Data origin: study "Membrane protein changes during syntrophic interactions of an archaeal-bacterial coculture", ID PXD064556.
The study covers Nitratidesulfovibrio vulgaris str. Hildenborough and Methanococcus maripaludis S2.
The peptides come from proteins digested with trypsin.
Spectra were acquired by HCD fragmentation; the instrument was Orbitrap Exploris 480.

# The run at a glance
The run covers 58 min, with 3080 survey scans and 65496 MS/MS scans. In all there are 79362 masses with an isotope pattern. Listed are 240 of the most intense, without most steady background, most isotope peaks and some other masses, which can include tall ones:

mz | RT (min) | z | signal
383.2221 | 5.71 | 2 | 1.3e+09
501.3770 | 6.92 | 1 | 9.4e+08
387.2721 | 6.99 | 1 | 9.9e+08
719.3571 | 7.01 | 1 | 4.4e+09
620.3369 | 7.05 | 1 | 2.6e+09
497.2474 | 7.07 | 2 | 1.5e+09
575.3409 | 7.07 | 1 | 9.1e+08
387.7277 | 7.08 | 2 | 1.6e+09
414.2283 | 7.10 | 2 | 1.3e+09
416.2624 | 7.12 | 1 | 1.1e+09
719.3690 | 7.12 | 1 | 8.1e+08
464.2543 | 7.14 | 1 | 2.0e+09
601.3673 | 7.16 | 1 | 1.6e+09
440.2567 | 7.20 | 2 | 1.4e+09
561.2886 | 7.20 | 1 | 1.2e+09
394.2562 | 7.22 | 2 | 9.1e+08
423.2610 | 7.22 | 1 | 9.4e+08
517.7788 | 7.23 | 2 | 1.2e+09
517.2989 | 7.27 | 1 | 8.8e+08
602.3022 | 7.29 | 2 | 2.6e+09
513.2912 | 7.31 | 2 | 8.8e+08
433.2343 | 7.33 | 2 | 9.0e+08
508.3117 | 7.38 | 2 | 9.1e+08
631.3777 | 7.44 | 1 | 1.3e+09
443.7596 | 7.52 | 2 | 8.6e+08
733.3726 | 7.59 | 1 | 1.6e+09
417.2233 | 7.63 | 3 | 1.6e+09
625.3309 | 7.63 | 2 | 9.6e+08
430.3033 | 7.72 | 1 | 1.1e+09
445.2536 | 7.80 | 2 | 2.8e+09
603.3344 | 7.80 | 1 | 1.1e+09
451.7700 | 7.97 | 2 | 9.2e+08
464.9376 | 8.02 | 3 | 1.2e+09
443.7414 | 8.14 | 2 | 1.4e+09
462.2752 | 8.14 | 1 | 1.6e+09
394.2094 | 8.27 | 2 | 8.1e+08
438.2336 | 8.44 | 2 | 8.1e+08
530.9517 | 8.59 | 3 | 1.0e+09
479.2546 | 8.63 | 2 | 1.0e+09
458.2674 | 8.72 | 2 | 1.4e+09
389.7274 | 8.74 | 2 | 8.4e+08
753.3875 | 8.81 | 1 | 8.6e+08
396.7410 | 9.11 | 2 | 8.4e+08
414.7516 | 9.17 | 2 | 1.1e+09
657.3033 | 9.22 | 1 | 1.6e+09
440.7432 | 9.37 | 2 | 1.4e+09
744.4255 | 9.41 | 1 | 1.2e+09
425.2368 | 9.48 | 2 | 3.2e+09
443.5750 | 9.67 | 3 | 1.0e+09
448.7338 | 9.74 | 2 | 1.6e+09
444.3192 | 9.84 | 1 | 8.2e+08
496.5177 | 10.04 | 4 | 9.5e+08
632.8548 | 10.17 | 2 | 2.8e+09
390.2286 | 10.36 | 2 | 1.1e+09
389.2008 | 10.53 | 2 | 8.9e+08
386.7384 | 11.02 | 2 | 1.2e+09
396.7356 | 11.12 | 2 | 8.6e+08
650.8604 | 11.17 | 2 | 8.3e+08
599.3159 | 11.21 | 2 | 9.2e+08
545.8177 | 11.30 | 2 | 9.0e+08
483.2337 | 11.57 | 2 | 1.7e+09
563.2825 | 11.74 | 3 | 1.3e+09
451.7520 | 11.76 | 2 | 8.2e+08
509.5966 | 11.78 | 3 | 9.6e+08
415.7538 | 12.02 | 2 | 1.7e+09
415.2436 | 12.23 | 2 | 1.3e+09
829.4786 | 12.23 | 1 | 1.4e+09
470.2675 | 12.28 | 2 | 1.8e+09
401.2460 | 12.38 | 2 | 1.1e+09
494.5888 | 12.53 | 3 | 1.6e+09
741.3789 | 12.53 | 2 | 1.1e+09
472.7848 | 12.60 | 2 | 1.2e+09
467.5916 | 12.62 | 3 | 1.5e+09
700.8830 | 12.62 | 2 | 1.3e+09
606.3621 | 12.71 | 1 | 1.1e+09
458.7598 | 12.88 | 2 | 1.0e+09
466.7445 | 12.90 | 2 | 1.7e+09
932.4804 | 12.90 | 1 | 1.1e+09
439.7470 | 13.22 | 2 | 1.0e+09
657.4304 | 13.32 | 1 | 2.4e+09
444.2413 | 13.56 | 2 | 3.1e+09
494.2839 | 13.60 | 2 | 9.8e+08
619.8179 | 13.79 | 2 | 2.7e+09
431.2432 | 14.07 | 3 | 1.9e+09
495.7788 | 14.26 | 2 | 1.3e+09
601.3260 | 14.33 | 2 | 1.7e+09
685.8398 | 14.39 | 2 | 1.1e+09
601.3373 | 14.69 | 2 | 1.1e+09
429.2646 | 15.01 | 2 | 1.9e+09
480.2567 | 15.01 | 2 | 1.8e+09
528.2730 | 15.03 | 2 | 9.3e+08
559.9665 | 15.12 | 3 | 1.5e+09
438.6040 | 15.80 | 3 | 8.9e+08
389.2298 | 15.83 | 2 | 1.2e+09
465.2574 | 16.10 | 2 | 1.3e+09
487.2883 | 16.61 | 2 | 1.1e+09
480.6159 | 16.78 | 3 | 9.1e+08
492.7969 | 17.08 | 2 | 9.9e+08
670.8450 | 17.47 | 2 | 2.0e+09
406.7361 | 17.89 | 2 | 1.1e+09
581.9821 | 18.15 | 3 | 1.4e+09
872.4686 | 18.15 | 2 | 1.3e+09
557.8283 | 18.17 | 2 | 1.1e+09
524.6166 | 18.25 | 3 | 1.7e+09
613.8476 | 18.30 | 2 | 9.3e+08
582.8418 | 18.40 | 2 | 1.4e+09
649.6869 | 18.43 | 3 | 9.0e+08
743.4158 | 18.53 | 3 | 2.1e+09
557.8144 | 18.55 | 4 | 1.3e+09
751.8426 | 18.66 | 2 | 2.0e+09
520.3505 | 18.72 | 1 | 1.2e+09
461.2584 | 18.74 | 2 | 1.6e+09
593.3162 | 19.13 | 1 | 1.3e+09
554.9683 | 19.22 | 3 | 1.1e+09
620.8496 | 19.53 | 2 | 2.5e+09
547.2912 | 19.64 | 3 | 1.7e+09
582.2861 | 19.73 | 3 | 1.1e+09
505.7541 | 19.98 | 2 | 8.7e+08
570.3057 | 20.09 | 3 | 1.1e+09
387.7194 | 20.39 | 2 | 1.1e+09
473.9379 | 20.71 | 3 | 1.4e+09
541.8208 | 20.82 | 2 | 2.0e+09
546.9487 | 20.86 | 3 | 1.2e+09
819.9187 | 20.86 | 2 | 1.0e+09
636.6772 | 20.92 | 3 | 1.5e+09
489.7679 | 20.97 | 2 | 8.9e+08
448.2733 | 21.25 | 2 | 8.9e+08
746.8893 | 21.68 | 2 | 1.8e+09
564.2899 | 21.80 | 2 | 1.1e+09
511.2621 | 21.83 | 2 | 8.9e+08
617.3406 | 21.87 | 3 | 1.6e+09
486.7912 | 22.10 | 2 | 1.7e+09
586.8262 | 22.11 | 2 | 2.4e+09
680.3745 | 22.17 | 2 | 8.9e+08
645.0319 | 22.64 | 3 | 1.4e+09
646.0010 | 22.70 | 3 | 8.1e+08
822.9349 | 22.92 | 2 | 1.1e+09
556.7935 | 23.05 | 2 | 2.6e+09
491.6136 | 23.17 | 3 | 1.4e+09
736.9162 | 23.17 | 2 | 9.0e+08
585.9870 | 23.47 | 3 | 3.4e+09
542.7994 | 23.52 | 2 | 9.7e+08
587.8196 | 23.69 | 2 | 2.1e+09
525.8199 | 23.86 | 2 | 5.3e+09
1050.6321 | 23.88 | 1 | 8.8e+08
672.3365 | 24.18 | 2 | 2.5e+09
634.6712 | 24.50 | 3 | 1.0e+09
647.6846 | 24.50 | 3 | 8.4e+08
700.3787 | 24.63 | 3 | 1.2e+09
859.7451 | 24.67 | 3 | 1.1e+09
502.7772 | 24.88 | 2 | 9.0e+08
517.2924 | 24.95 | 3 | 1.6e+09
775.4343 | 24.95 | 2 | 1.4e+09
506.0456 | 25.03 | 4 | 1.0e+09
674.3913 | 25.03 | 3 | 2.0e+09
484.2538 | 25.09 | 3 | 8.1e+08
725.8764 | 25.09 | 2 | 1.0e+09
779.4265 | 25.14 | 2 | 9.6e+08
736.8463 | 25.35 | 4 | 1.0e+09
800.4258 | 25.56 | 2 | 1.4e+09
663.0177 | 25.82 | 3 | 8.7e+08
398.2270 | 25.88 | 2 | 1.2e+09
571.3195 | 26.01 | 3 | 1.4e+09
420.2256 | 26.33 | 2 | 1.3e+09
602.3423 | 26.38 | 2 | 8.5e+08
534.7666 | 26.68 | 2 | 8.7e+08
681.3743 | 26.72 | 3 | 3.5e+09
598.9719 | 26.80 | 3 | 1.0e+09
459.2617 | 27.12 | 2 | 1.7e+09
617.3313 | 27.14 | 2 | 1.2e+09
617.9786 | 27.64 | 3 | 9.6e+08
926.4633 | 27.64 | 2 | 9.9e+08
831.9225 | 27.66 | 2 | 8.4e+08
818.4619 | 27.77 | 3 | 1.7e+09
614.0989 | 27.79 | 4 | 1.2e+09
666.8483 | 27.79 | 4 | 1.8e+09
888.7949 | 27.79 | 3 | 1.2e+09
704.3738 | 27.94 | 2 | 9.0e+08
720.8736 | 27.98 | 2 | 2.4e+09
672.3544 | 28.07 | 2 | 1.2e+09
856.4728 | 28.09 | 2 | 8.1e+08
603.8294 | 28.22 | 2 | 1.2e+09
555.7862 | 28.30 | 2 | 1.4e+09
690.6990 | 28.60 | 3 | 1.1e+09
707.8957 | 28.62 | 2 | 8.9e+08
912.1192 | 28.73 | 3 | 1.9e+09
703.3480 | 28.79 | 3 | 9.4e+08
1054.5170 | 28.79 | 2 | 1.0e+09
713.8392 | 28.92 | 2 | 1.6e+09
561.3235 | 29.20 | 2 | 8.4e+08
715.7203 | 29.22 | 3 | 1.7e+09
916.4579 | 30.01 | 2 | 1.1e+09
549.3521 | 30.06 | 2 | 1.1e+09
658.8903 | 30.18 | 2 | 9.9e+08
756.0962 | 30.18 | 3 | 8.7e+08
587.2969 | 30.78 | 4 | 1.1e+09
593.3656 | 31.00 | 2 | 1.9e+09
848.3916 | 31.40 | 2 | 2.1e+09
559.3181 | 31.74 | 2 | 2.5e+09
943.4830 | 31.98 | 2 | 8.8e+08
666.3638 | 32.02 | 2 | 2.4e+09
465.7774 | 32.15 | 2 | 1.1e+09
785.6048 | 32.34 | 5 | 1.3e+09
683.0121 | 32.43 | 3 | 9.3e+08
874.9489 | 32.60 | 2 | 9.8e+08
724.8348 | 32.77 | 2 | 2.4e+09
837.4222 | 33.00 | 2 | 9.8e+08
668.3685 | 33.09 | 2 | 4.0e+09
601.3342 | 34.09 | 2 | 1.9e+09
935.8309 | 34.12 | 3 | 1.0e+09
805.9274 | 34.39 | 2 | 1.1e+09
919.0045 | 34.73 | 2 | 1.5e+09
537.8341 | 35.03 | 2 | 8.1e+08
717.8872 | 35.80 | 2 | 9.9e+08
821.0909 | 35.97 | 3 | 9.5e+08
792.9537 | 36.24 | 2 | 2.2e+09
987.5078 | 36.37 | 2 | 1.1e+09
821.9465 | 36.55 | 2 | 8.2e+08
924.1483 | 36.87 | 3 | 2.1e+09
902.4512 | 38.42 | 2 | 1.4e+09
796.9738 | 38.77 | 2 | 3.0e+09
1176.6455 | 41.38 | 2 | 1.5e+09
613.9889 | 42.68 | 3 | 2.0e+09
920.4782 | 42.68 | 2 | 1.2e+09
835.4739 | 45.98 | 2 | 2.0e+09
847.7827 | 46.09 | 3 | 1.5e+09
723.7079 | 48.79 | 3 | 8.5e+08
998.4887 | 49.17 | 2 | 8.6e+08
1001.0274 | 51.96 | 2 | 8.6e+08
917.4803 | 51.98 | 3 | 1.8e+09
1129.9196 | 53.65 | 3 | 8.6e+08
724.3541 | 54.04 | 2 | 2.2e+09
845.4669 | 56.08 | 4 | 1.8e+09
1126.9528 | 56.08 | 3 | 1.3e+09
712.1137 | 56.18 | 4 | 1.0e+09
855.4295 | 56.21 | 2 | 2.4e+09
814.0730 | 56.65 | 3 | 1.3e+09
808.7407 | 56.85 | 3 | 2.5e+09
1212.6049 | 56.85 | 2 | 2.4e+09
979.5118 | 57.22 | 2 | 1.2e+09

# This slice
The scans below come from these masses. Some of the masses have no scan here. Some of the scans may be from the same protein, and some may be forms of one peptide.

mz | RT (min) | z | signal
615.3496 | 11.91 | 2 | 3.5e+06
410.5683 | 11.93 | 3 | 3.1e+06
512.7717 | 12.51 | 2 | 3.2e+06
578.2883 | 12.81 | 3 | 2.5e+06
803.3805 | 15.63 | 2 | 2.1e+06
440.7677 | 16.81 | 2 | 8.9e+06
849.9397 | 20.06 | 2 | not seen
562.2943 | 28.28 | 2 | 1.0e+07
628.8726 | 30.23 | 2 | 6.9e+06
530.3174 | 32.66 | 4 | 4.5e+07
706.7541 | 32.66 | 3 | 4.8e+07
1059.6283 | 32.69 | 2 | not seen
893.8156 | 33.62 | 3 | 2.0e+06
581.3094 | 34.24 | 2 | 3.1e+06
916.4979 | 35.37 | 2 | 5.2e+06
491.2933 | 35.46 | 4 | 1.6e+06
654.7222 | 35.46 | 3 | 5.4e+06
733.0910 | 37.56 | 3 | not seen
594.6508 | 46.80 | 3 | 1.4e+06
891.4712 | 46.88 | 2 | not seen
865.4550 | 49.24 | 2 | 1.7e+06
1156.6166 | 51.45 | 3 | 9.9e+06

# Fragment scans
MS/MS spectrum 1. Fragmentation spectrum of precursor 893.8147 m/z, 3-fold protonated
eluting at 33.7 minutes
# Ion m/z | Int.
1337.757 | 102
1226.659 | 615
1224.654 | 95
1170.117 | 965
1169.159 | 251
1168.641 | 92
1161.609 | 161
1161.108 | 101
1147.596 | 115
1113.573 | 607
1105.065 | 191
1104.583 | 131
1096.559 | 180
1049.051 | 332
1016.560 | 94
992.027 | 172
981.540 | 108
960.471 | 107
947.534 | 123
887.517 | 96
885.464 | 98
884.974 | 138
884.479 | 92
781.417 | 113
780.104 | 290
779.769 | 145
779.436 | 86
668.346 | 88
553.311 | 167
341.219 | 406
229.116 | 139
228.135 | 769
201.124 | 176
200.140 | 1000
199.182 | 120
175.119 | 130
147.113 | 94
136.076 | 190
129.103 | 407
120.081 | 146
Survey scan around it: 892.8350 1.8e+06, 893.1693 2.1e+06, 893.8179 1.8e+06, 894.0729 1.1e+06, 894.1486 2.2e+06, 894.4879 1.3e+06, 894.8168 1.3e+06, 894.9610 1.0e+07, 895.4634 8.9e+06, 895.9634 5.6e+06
Fragment annotation: Y immonium at 136.076; y_1 at 175.119; a_2 at 200.140; TV internal at 201.124; b_2 at 228.135; b_3 at 341.219; y_4 at 553.311; y_5 at 668.346; y_6 at 781.417; y_15++ at 884.479; y_15++ M+1 at 884.974; y_8 at 981.540; y_17++ at 992.027; y_18++ at 1049.051; y_9 at 1096.559; y_19-NH3++ at 1105.065; y_19++ at 1113.573; y_20-H2O++ at 1161.108; y_20-NH3++ at 1161.609; y_20++ at 1170.117; y_10 at 1224.654; y_21++ at 1226.659; y_11 at 1337.757
Ranking:
1. NIILENSQTSEILKDTVIDSYKR - 0.99
Protein: RNA binding S1 (MMP1127, Q6LY64)

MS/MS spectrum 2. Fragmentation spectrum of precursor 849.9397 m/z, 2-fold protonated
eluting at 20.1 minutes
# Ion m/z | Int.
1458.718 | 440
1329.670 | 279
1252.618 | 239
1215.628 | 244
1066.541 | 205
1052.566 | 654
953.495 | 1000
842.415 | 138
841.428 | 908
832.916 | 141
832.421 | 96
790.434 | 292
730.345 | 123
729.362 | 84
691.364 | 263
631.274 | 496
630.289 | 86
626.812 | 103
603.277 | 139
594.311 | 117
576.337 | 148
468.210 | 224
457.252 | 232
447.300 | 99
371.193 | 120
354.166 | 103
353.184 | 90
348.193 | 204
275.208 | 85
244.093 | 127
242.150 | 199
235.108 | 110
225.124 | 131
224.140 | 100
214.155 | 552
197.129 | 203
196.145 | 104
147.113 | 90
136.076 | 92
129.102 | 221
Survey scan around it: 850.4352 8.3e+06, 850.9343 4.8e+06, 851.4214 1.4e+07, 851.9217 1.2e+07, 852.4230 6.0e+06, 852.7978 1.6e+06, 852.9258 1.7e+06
Fragment annotation: Y immonium at 136.076; b_2 at 235.108; b_3 at 348.193; y_4 at 457.252; y_5 at 594.311; y_11++ at 626.812; prec-NH3++ at 841.428; y_10 at 1066.541; y_11 at 1252.618
Ranking:
1. YALVWGESAKHPGQR - 0.90
Protein: GTP1/OBG family:ATP/GTP-binding site motif A (P-loop):TGS domain:Small GTP-binding protein domain (MMP1443, Q6LXA9)
Likely co-fragmented peptide: QIENYVYVDETAKK, charge 2, m/z 850.43; its peaks: y_1 at 147.113; b_2 at 242.150; y_2 at 275.208; b_3 at 371.193; y_5 at 576.337; y_6 at 691.364; y_7 at 790.434; y_8 at 953.495; y_9 at 1052.566; y_10 at 1215.628; y_11 at 1329.670; y_12 at 1458.718

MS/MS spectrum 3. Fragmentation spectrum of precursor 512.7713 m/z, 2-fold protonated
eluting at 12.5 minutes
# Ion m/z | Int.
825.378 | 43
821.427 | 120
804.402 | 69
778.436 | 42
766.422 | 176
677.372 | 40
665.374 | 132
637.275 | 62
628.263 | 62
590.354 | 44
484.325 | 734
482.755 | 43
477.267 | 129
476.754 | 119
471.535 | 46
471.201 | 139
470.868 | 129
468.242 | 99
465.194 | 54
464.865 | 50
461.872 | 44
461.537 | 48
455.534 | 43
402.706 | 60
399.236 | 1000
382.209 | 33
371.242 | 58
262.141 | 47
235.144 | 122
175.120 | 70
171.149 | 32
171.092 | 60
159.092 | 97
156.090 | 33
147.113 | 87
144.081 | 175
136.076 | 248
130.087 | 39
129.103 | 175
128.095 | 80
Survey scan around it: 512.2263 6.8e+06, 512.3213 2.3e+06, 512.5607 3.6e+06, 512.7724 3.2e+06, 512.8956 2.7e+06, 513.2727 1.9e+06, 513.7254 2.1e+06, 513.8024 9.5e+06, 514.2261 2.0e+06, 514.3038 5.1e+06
Fragment annotation: no assignments
Ranking: not identified

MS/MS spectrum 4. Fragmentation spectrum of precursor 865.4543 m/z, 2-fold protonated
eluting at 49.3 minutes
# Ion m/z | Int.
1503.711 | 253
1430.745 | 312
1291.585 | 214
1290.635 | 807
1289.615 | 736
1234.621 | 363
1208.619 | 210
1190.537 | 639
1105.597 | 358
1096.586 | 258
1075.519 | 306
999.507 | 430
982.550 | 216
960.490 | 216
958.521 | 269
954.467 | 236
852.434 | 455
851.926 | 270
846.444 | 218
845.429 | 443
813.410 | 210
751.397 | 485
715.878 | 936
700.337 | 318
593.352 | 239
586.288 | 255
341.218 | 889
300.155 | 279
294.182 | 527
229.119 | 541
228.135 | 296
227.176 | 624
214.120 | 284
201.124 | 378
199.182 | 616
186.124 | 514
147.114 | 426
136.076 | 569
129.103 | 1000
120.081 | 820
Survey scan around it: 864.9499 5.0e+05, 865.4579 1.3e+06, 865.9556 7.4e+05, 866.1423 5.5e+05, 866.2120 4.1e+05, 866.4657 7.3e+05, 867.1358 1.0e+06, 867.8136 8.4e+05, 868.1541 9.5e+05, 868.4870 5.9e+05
Fragment annotation: F immonium at 120.081; y_1-H2O at 129.103; y_1 at 147.114; a_2 at 201.124; b_2 at 229.119; y_2 at 294.182; b_3 at 300.155; y_4 at 593.352; y_11++ at 715.878; y_12++ at 751.397; y_6 at 845.429; y_7 at 958.521; y_8 at 1105.597; y_9 at 1234.621; y_11 at 1430.745
Ranking:
1. LDAPVEFIHDWIFK - 0.99
Protein: RNA binding S1 (MMP1127, Q6LY64)

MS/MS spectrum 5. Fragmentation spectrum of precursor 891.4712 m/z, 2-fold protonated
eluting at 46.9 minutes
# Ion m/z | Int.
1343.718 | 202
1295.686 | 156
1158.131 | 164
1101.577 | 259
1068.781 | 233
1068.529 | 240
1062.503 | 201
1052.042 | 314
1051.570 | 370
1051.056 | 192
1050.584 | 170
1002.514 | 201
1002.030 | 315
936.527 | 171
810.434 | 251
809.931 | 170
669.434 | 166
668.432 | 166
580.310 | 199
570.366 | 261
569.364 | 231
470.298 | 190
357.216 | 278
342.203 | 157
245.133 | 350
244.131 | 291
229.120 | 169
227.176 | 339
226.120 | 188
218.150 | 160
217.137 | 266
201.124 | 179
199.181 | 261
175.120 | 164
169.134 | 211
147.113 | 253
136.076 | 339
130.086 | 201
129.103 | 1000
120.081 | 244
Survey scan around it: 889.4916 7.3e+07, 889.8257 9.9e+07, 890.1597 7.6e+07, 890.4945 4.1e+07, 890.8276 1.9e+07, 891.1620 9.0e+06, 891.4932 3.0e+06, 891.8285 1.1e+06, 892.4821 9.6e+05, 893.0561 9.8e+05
Fragment annotation: F immonium at 120.081; y_1-H2O at 129.103; y_1-NH3 at 130.086; y_1 at 147.113; y_3-NH3 at 357.216
Ranking:
1. MDIFQQLQKEFNLK - 0.60
Protein: RNA binding S1 (MMP1127, Q6LY64), if the peptide is right

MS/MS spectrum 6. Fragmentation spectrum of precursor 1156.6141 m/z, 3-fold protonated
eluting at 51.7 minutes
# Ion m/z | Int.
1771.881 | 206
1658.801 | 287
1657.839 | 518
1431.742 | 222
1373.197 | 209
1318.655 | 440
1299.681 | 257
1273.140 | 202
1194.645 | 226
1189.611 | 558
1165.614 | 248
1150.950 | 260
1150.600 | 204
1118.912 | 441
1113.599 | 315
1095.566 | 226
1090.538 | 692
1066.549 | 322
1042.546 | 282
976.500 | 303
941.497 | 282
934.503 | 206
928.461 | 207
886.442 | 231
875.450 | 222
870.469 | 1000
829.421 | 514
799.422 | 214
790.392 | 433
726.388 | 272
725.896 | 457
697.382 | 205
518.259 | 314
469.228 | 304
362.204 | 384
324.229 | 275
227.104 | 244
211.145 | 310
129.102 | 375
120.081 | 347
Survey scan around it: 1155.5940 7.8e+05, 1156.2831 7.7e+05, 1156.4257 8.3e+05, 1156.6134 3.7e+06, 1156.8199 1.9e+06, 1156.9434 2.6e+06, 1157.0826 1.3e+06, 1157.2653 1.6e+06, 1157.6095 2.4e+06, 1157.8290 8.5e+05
Fragment annotation: F immonium at 120.081; y_1-H2O at 129.102; PI internal at 211.145; PE internal at 227.104; y_4 at 362.204; PIEE internal at 469.228; b_12++ at 697.382; b_13++ at 725.896; y_8 at 790.392; b_14++ at 799.422; y_16++ at 829.421; y_17++ at 886.442; y_10 at 976.500; y_11 at 1090.538; prec-H2O+++ at 1150.600; y_12 at 1189.611; y_13 at 1318.655; y_14 at 1431.742; y_16 at 1657.839; y_17 at 1771.881
Ranking:
1. QILEKPIEELAEGFVNPELEVNSVEDAISGAK - 0.90
Protein: RNA binding S1 (MMP1127, Q6LY64)

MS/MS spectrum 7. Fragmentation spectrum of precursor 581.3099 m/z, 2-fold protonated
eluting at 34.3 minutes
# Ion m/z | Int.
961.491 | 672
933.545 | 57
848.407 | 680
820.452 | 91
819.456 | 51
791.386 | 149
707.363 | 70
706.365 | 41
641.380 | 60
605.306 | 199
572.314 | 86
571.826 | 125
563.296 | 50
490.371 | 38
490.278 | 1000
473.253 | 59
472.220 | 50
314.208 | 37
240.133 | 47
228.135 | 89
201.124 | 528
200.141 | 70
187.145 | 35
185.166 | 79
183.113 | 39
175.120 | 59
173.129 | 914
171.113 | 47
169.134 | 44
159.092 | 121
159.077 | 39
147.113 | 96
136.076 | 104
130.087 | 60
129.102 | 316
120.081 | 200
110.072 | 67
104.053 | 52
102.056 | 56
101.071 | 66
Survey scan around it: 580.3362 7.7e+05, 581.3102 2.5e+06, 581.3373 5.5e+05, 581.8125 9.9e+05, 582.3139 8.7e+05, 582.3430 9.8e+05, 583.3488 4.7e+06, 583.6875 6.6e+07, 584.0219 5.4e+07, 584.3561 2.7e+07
Fragment annotation: F immonium at 120.081; W immonium at 159.092; LG internal at 171.113; a_2 at 173.129; y_1 at 175.120; b_2-H2O at 183.113; b_2 at 201.124; b_3 at 314.208; LGWD internal at 472.220; y_4-NH3 at 473.253; y_4 at 490.278; y_5 at 605.306; y_6 at 791.386; y_7 at 848.407; y_8 at 961.491
Ranking:
1. TVLGWDPAFR - 0.99
Protein: RNA binding S1 (MMP1127, Q6LY64)

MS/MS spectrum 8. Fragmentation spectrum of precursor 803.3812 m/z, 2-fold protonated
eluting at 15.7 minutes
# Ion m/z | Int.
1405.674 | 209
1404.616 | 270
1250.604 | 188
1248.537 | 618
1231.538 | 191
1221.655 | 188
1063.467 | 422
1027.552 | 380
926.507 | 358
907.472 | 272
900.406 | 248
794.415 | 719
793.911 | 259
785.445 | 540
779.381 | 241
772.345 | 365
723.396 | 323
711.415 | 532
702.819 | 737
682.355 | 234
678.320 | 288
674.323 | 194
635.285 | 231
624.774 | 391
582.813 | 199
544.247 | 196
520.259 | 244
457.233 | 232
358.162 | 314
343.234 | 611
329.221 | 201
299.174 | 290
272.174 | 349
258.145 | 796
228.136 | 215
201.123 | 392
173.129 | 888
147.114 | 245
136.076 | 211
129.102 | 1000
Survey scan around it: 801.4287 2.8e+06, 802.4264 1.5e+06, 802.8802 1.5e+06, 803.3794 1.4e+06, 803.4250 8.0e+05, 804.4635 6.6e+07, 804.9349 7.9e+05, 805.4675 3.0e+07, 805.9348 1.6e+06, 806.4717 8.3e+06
Fragment annotation: y_1-H2O at 129.102; Y immonium at 136.076; y_1 at 147.114; a_2 at 173.129; b_2 at 201.123; b_3 at 258.145; y_4 at 520.259; y_10++ at 624.774; y_5 at 635.285; y_12++ at 702.819; y_6 at 772.345; y_7 at 900.406; y_8 at 1063.467; y_10-NH3 at 1231.538; y_10 at 1248.537; y_12 at 1404.616
Ranking:
1. SIGVGQYQHDMNQK as its M+1 isotope - 0.99
Protein: RNA binding S1 (MMP1127, Q6LY64)

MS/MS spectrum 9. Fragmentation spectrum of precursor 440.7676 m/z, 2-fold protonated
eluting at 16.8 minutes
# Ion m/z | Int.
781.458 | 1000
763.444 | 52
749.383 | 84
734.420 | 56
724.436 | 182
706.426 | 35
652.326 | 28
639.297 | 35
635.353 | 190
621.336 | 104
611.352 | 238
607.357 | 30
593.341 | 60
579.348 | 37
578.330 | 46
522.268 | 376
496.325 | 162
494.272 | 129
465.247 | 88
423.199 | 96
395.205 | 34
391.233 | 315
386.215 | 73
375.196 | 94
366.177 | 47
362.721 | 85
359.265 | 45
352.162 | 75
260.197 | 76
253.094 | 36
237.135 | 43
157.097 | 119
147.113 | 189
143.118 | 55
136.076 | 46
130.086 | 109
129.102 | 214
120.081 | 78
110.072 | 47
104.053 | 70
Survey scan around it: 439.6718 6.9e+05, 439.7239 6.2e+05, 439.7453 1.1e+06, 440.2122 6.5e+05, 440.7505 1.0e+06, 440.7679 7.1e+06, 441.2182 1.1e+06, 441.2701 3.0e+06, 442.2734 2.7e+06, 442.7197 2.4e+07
Fragment annotation: H immonium at 110.072; a_2 at 129.102; y_1-NH3 at 130.086; y_1 at 147.113; b_2 at 157.097; HV internal at 237.135; DH internal at 253.094; y_2 at 260.197; DHV internal at 352.162; y_3 at 359.265; y_6++ at 362.721; LDH internal at 366.177; y_7++ at 391.233; GLDH internal at 423.199; LDHV internal at 465.247; a_5 at 494.272; y_4 at 496.325; b_5 at 522.268; y_5-H2O at 593.341; y_5 at 611.352; b_6 at 621.336; y_6-H2O at 706.426; y_6 at 724.436; b_7 at 734.420; y_7-H2O at 763.444; y_7 at 781.458
Ranking:
1. VGLDHVLK - 0.99
Protein: GTP1/OBG family:ATP/GTP-binding site motif A (P-loop):TGS domain:Small GTP-binding protein domain (MMP1443, Q6LXA9)

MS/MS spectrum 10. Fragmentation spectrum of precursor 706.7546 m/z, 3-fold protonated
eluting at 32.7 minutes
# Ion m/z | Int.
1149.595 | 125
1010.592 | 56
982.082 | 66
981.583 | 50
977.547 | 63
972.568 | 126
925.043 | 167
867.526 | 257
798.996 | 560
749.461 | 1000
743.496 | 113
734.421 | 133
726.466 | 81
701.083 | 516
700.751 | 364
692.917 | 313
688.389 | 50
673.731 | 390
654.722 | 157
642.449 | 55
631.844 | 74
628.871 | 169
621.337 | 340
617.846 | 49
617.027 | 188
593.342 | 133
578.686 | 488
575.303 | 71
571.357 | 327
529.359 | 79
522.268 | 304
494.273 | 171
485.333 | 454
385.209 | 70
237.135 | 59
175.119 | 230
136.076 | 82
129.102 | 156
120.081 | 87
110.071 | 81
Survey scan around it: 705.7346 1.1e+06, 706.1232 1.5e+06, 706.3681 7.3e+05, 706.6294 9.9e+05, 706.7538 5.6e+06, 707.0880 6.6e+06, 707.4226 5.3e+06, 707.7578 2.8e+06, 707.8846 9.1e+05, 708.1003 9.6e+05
Compared with scan 9, the neutral mass is about 1237.72 Da heavier. The peaks in common include scan 9's b_5, b_6 and b_7. Shifted by that mass, divided by the ion's charge: that scan's y_6++ to 981.583 (y_17++ here).
Fragment annotation: H immonium at 110.071; a_2 at 129.102; y_1 at 175.119; HV internal at 237.135; b_4 at 385.209; y_8++ at 485.333; a_5 at 494.273; b_5 at 522.268; y_4 at 529.359; y_10++ at 571.357; b_11++ at 575.303; a_6 at 593.342; y_16+++ at 617.027; b_6 at 621.337; y_11++ at 628.871; b_12++ at 631.844; y_5 at 642.449; y_17+++ at 654.722; y_18+++ at 673.731; b_13++ at 688.389; y_12++ at 692.917; prec-H2O+++ at 700.751; prec-NH3+++ at 701.083; y_6-NH3 at 726.466; b_7 at 734.421; y_6 at 743.496; y_13++ at 749.461; y_14++ at 798.996; y_15++ at 867.526; y_16++ at 925.043; b_18++ at 972.568; b_9 at 977.547; y_17++ at 981.583; y_17++ M+1 at 982.082; b_11 at 1149.595
Ranking:
1. VGLDHVLKDGDILTIVVRR - 0.99
Protein: GTP1/OBG family:ATP/GTP-binding site motif A (P-loop):TGS domain:Small GTP-binding protein domain (MMP1443, Q6LXA9)

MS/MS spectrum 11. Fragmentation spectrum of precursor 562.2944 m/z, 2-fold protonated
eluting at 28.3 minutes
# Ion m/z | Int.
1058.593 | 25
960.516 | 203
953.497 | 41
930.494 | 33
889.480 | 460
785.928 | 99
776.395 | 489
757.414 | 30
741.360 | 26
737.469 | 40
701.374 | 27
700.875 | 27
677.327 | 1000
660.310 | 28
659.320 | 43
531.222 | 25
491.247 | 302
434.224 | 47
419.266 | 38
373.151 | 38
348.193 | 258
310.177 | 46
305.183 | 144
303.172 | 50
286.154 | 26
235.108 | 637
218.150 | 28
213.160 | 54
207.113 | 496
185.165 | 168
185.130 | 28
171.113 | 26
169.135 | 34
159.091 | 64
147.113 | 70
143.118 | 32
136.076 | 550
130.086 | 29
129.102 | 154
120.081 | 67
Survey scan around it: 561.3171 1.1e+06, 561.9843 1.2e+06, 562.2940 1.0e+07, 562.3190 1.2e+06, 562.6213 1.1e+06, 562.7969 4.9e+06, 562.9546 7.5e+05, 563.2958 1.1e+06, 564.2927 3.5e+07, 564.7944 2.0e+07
Against scan 2, this peptide measures about 575.29 Da lighter. The peaks in common include scan 2's b_2 and b_3. Shifted by that mass: scan 2's y_10 to 491.247 (y_5 here), y_11 to 677.327 (y_6 here).
Fragment annotation: y_1-H2O at 129.102; y_1-NH3 at 130.086; Y immonium at 136.076; y_1 at 147.113; W immonium at 159.091; AL internal at 185.130; LV-CO internal at 185.165; a_2 at 207.113; LV internal at 213.160; y_2 at 218.150; b_2 at 235.108; VW internal at 286.154; y_3 at 305.183; b_3 at 348.193; WGE internal at 373.151; y_4 at 434.224; y_5 at 491.247; y_6-H2O at 659.320; y_6 at 677.327; y_7 at 776.395; y_8 at 889.480; y_9 at 960.516
Ranking:
1. YALVWGESAK - 0.99
Protein: GTP1/OBG family:ATP/GTP-binding site motif A (P-loop):TGS domain:Small GTP-binding protein domain (MMP1443, Q6LXA9)

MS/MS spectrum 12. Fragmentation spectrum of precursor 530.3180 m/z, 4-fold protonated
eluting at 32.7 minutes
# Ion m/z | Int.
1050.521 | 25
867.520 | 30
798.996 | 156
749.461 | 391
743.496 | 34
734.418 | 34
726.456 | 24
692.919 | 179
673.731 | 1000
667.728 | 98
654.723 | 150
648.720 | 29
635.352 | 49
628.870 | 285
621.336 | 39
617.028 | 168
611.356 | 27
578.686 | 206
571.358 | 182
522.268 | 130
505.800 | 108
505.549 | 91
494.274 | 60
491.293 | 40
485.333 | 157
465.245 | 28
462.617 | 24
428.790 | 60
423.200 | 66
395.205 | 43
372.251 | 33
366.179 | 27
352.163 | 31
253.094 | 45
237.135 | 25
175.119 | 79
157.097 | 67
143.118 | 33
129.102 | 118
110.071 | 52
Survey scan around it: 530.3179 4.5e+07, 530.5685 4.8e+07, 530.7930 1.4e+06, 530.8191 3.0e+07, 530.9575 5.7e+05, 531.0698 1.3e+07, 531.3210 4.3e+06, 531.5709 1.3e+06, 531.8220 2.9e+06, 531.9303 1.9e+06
The same neutral mass as scan 10, at another charge and at about the same time. Recurring here: scan 10's y_11++, y_12++, y_13++, y_14++, y_15++, y_16+++, y_17+++ and y_18+++.
Fragment annotation: H immonium at 110.071; a_2 at 129.102; b_2 at 157.097; y_1 at 175.119; HV internal at 237.135; DH internal at 253.094; DHV internal at 352.163; LDH internal at 366.179; y_6++ at 372.251; GLDH internal at 423.200; y_7++ at 428.790; LDHV internal at 465.245; y_8++ at 485.333; y_17++++ at 491.293; a_5 at 494.274; y_18++++ at 505.549; y_18++++ M+1 at 505.800; b_5 at 522.268; y_10++ at 571.358; y_15+++ at 578.686; y_16+++ at 617.028; b_6 at 621.336; y_11++ at 628.870; b_18+++ at 648.720; y_17+++ at 654.723; y_18+++ at 673.731; y_12++ at 692.919; b_7 at 734.418; y_6 at 743.496; y_13++ at 749.461; y_14++ at 798.996; y_15++ at 867.520
Ranking:
1. VGLDHVLKDGDILTIVVRR - 0.99
Protein: GTP1/OBG family:ATP/GTP-binding site motif A (P-loop):TGS domain:Small GTP-binding protein domain (MMP1443, Q6LXA9)

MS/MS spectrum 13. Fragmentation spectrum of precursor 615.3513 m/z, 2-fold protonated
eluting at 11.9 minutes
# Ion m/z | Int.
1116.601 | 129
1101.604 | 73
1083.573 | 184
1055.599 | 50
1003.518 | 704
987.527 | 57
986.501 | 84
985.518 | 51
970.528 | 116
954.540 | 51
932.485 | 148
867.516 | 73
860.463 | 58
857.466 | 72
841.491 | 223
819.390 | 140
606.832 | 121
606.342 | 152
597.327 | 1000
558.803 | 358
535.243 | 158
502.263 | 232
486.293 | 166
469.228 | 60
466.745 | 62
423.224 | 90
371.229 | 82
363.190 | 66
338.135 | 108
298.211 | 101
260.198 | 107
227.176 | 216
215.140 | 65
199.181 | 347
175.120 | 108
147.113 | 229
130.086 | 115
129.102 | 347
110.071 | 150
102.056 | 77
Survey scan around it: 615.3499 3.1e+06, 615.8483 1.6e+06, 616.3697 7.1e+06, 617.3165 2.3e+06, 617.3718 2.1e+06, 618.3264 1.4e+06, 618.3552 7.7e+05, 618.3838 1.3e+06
Fragment annotation: E immonium at 102.056; y_1-H2O at 129.102; y_1-NH3 at 130.086; y_1 at 147.113; a_2 at 199.181; b_2 at 227.176; b_3 at 298.211; y_3 at 363.190; y_8++ at 466.745; y_9++ at 502.263; y_10++ at 558.803; prec-H2O++ at 606.342; prec-NH3++ at 606.832; y_7 at 819.390; b_8 at 867.516; y_8 at 932.485; b_9 at 954.540; y_9-H2O at 985.518; y_9-NH3 at 986.501; y_9 at 1003.518; b_10 at 1083.573; y_10 at 1116.601
Ranking:
1. ILAINRGESEK - 0.99
Protein: RNA binding S1 (MMP1127, Q6LY64)

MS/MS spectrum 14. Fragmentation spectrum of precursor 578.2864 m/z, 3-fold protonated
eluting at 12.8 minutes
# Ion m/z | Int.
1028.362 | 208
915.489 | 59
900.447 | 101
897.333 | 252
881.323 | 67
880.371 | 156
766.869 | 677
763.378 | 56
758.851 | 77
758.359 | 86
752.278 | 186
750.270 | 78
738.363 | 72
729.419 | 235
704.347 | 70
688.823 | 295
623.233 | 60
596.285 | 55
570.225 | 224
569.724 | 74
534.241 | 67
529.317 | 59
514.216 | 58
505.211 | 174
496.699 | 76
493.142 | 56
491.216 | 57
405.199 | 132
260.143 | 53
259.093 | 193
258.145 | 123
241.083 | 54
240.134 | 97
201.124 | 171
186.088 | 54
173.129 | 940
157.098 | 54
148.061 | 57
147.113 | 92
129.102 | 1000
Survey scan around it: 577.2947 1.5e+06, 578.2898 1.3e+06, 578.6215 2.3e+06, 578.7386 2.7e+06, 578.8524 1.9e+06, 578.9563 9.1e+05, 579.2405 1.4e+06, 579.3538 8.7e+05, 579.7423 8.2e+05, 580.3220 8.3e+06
Fragment annotation: y_1-H2O at 129.102; y_1 at 147.113; GV internal at 157.098; a_2 at 173.129; GQ internal at 186.088; b_2 at 201.124; b_3-H2O at 240.134; b_3 at 258.145; y_9++ at 596.285; y_11++ at 688.823; y_12++ at 738.363; y_13-NH3++ at 758.359; y_6 at 763.378; y_13++ at 766.869; y_7 at 900.447
Ranking:
1. SIGVGQYQHDMNQKK - 0.99
Protein: RNA binding S1 (MMP1127, Q6LY64)

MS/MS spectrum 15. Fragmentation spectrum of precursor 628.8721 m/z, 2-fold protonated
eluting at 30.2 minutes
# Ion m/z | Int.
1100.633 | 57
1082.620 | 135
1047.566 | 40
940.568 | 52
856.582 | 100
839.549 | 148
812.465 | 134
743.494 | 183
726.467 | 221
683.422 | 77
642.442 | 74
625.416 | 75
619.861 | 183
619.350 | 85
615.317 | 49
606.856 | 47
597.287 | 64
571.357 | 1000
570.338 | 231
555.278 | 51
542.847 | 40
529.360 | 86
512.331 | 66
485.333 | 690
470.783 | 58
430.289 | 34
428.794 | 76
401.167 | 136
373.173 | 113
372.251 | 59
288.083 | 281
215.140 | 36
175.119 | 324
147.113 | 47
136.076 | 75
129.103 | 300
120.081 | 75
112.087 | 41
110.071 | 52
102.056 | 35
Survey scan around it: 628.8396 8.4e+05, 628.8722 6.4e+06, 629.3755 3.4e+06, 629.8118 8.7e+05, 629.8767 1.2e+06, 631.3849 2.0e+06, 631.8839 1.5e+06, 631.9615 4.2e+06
Relative to scan 10, the neutral mass is about 861.51 Da lighter. Shared peaks include that scan's y_1, y_4, y_5, y_6, y_8++ and y_10++. Shifted by that mass: that scan's b_11 to 288.083 (b_3 here).
Fragment annotation: R-NH3 immonium at 112.087; y_1 at 175.119; LT internal at 215.140; b_3 at 288.083; y_6++ at 372.251; a_4 at 373.173; b_4 at 401.167; y_7++ at 428.794; y_3 at 430.289; y_8++ at 485.333; y_4-NH3 at 512.331; y_4 at 529.360; y_9++ at 542.847; y_10++ at 571.357; b_6-H2O at 597.287; prec-H2O++ at 619.861; y_5-NH3 at 625.416; y_5 at 642.442; y_6-NH3 at 726.467; y_6 at 743.494; y_7-NH3 at 839.549; y_7 at 856.582; b_10 at 1082.620
Ranking:
1. DGDILTIVVRR - 0.99
Protein: GTP1/OBG family:ATP/GTP-binding site motif A (P-loop):TGS domain:Small GTP-binding protein domain (MMP1443, Q6LXA9)

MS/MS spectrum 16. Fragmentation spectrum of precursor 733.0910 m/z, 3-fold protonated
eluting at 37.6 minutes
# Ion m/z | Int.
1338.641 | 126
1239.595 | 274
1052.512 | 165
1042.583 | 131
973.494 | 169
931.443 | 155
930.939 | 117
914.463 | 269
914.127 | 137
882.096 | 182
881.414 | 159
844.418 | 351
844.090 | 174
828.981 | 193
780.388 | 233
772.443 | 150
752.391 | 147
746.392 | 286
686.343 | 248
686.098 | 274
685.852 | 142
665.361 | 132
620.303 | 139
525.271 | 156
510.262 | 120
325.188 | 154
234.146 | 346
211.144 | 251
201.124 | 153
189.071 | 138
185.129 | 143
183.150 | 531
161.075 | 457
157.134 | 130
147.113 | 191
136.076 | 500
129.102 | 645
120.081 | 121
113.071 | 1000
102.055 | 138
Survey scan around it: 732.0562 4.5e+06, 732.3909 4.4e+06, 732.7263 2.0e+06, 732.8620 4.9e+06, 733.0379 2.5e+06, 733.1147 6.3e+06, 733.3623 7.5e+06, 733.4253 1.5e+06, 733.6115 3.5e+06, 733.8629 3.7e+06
Fragment annotation: E immonium at 102.055; y_1-H2O at 129.102; y_1 at 147.113; a_2 at 157.134; b_2 at 185.129; y_13++ at 772.443; y_14++ at 828.981; y_18++ at 1042.583
Ranking:
1. IAENLLNELNISIKDIKEK - 0.90
Protein: RNA binding S1 (MMP1127, Q6LY64)

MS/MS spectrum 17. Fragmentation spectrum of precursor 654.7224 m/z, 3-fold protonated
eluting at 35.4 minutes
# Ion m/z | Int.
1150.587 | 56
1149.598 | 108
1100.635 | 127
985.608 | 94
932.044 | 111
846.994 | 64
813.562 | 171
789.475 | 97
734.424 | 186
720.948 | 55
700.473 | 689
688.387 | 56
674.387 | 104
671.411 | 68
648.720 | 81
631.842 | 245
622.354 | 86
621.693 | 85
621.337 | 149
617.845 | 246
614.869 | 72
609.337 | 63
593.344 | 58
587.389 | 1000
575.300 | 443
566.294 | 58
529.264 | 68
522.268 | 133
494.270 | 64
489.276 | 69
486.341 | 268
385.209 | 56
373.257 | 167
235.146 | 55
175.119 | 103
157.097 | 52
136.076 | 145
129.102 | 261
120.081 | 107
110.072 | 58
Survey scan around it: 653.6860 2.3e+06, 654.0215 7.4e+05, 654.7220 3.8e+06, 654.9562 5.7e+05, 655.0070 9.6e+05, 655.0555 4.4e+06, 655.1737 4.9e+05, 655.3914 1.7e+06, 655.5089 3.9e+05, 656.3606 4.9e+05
Relative to scan 10, this peptide measures about 156.10 Da lighter. Recurring here: scan 10's b_5, b_6, b_7, b_11, b_11++, b_12++, b_13++ and y_1. Shifted by that mass, divided by the ion's charge: that scan's y_4 to 373.257 (y_3 here), y_5 to 486.341 (y_4 here), y_6 to 587.389 (y_5 here), y_12++ to 614.869 (y_11++ here), y_13++ to 671.411 (y_12++ here).
Fragment annotation: H immonium at 110.072; a_2 at 129.102; b_2 at 157.097; y_1 at 175.119; y_3 at 373.257; b_4 at 385.209; y_4 at 486.341; b_9++ at 489.276; a_5 at 494.270; b_5 at 522.268; b_11-H2O++ at 566.294; b_11++ at 575.300; y_5 at 587.389; a_6 at 593.344; y_11++ at 614.869; b_6 at 621.337; y_17+++ at 621.693; b_12++ at 631.842; prec-H2O+++ at 648.720; y_12++ at 671.411; b_13++ at 688.387; y_6 at 700.473; y_13++ at 720.948; b_7 at 734.424; y_14++ at 789.475; y_7 at 813.562; y_15++ at 846.994; y_17++ at 932.044; y_9 at 985.608; y_10 at 1100.635; b_11 at 1149.598
Ranking:
1. VGLDHVLKDGDILTIVVR - 0.99
Protein: GTP1/OBG family:ATP/GTP-binding site motif A (P-loop):TGS domain:Small GTP-binding protein domain (MMP1443, Q6LXA9)

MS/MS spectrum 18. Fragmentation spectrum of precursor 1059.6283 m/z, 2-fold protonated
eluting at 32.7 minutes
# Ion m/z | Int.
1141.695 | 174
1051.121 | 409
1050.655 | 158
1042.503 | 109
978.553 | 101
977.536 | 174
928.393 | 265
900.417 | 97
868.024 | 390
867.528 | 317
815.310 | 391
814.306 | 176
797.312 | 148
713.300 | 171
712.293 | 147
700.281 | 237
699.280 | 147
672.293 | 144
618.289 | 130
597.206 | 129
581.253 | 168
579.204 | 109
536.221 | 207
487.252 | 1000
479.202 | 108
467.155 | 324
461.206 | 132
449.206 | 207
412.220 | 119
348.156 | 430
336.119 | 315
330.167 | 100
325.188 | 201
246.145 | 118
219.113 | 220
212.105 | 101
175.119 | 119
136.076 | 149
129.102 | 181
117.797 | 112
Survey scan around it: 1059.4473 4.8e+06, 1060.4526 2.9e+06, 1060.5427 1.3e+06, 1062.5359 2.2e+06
The same neutral mass as scan 10, in a different charge state and at about the same time. Shared peaks include scan 10's b_9, y_1 and y_15++.
Fragment annotation: a_2 at 129.102; y_1 at 175.119; y_15++ at 867.528; y_15++ M+1 at 868.024; b_9 at 977.536; prec-NH3++ at 1051.121; y_10 at 1141.695
Ranking:
1. VGLDHVLKDGDILTIVVRR - 0.60
Protein: GTP1/OBG family:ATP/GTP-binding site motif A (P-loop):TGS domain:Small GTP-binding protein domain (MMP1443, Q6LXA9), if the peptide is right

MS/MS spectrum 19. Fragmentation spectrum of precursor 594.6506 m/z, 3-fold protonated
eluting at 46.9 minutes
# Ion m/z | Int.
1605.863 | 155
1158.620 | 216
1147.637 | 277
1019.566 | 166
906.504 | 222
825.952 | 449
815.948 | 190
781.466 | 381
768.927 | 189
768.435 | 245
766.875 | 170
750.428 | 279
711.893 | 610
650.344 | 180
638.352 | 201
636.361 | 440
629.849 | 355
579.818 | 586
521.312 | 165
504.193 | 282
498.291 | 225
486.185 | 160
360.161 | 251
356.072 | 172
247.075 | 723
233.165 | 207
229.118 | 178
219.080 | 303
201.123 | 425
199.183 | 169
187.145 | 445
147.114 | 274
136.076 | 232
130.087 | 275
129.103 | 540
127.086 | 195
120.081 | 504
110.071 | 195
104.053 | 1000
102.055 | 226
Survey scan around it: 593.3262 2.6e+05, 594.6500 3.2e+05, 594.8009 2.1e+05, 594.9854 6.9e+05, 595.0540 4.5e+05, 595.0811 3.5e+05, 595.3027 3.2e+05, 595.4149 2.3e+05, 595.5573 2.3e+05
Fragment annotation: E immonium at 102.055; M immonium at 104.053; F immonium at 120.081; y_1-H2O at 129.103; y_1-NH3 at 130.087; y_1 at 147.114; DI-CO internal at 201.123; a_2 at 219.080; DI internal at 229.118; b_2 at 247.075; b_3 at 360.161; y_4 at 521.312; y_10-NH3++ at 629.849; y_10++ at 638.352; y_5 at 650.344; y_11++ at 711.893; y_12++ at 768.435; y_13++ at 825.952; y_7 at 906.504; y_9 at 1147.637
Ranking:
1. MDIFQQLQKEFNLK - 0.99
Protein: RNA binding S1 (MMP1127, Q6LY64)

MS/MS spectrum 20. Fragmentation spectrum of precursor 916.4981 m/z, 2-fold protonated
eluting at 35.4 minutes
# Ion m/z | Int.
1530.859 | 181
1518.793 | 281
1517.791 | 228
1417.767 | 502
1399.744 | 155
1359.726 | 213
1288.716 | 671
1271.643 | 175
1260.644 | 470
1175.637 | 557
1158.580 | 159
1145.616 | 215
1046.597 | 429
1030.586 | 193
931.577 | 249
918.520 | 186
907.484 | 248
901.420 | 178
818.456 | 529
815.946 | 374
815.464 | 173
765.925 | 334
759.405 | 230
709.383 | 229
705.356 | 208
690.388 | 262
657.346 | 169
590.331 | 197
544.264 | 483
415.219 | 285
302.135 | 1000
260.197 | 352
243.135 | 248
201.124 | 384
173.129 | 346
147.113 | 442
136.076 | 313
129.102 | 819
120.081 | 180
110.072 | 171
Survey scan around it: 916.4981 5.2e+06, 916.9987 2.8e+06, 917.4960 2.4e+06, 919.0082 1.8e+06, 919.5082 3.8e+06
Fragment annotation: y_1-H2O at 129.102; y_1 at 147.113; LE internal at 243.135; y_2 at 260.197; b_3 at 302.135; b_4 at 415.219; b_5 at 544.264; b_6 at 657.346; y_6 at 690.388; y_12++ at 709.383; y_13++ at 765.925; y_14++ at 815.464; b_8 at 901.420; prec-H2O++ at 907.484; y_8 at 931.577; y_9 at 1046.597; y_10 at 1175.637; b_11 at 1271.643; y_11 at 1288.716; y_12-H2O at 1399.744; y_12 at 1417.767; y_13 at 1530.859
Ranking:
1. SDVLELEDLKEGMILK - 0.75
2. SDVLEIEDLKEGMILK - 0.25
The sequence fits with Ile and with Leu.
Protein: RNA binding S1 (MMP1127, Q6LY64)

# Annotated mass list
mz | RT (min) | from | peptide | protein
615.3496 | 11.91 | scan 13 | ILAINRGESEK | RNA binding S1 (Q6LY64)
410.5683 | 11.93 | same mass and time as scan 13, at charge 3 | ILAINRGESEK | RNA binding S1 (Q6LY64)
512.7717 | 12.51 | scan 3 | unknown | -
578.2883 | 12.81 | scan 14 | SIGVGQYQHDMNQKK | RNA binding S1 (Q6LY64)
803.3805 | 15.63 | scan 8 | SIGVGQYQHDMNQK as its M+1 isotope | RNA binding S1 (Q6LY64)
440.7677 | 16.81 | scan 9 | VGLDHVLK | GTP1/OBG family:ATP/GTP-binding site motif A (P-loop):TGS domain:Small GTP-binding protein domain (Q6LXA9)
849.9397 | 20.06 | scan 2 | YALVWGESAKHPGQR | GTP1/OBG family:ATP/GTP-binding site motif A (P-loop):TGS domain:Small GTP-binding protein domain (Q6LXA9)
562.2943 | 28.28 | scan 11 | YALVWGESAK | GTP1/OBG family:ATP/GTP-binding site motif A (P-loop):TGS domain:Small GTP-binding protein domain (Q6LXA9)
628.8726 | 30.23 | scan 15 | DGDILTIVVRR | GTP1/OBG family:ATP/GTP-binding site motif A (P-loop):TGS domain:Small GTP-binding protein domain (Q6LXA9)
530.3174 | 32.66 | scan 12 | VGLDHVLKDGDILTIVVRR | GTP1/OBG family:ATP/GTP-binding site motif A (P-loop):TGS domain:Small GTP-binding protein domain (Q6LXA9)
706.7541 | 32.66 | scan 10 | VGLDHVLKDGDILTIVVRR | GTP1/OBG family:ATP/GTP-binding site motif A (P-loop):TGS domain:Small GTP-binding protein domain (Q6LXA9)
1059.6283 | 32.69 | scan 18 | VGLDHVLKDGDILTIVVRR (uncertain) | GTP1/OBG family:ATP/GTP-binding site motif A (P-loop):TGS domain:Small GTP-binding protein domain (Q6LXA9), if the peptide is right
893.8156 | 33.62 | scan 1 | NIILENSQTSEILKDTVIDSYKR | RNA binding S1 (Q6LY64)
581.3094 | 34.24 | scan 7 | TVLGWDPAFR | RNA binding S1 (Q6LY64)
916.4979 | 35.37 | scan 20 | SDVLELEDLKEGMILK (I or L uncertain) | RNA binding S1 (Q6LY64)
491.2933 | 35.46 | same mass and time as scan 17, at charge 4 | VGLDHVLKDGDILTIVVR | GTP1/OBG family:ATP/GTP-binding site motif A (P-loop):TGS domain:Small GTP-binding protein domain (Q6LXA9)
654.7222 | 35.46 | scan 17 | VGLDHVLKDGDILTIVVR | GTP1/OBG family:ATP/GTP-binding site motif A (P-loop):TGS domain:Small GTP-binding protein domain (Q6LXA9)
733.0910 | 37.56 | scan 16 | IAENLLNELNISIKDIKEK | RNA binding S1 (Q6LY64)
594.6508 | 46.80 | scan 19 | MDIFQQLQKEFNLK | RNA binding S1 (Q6LY64)
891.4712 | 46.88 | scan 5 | MDIFQQLQKEFNLK (uncertain) | RNA binding S1 (Q6LY64), if the peptide is right
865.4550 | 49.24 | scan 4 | LDAPVEFIHDWIFK | RNA binding S1 (Q6LY64)
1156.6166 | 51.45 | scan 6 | QILEKPIEELAEGFVNPELEVNSVEDAISGAK | RNA binding S1 (Q6LY64)

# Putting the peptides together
- Scans 1, 4, 6, 7, 8, 13, 14, 16, 19 and 20: 10 peptides of RNA binding S1 (MMP1127, Q6LY64). These scans cover residues 1-14, 130-161, 219-229, 235-271, 314-323, 451-465, 562-580 and 630-645 of its 713 residues. Scan 5 may belong here too.
- Scans 2, 9, 10, 11, 12, 15 and 17: 6 peptides of GTP1/OBG family:ATP/GTP-binding site motif A (P-loop):TGS domain:Small GTP-binding protein domain (MMP1443, Q6LXA9). These scans cover residues 339-372 of its 374 residues. Scan 18 may belong here too.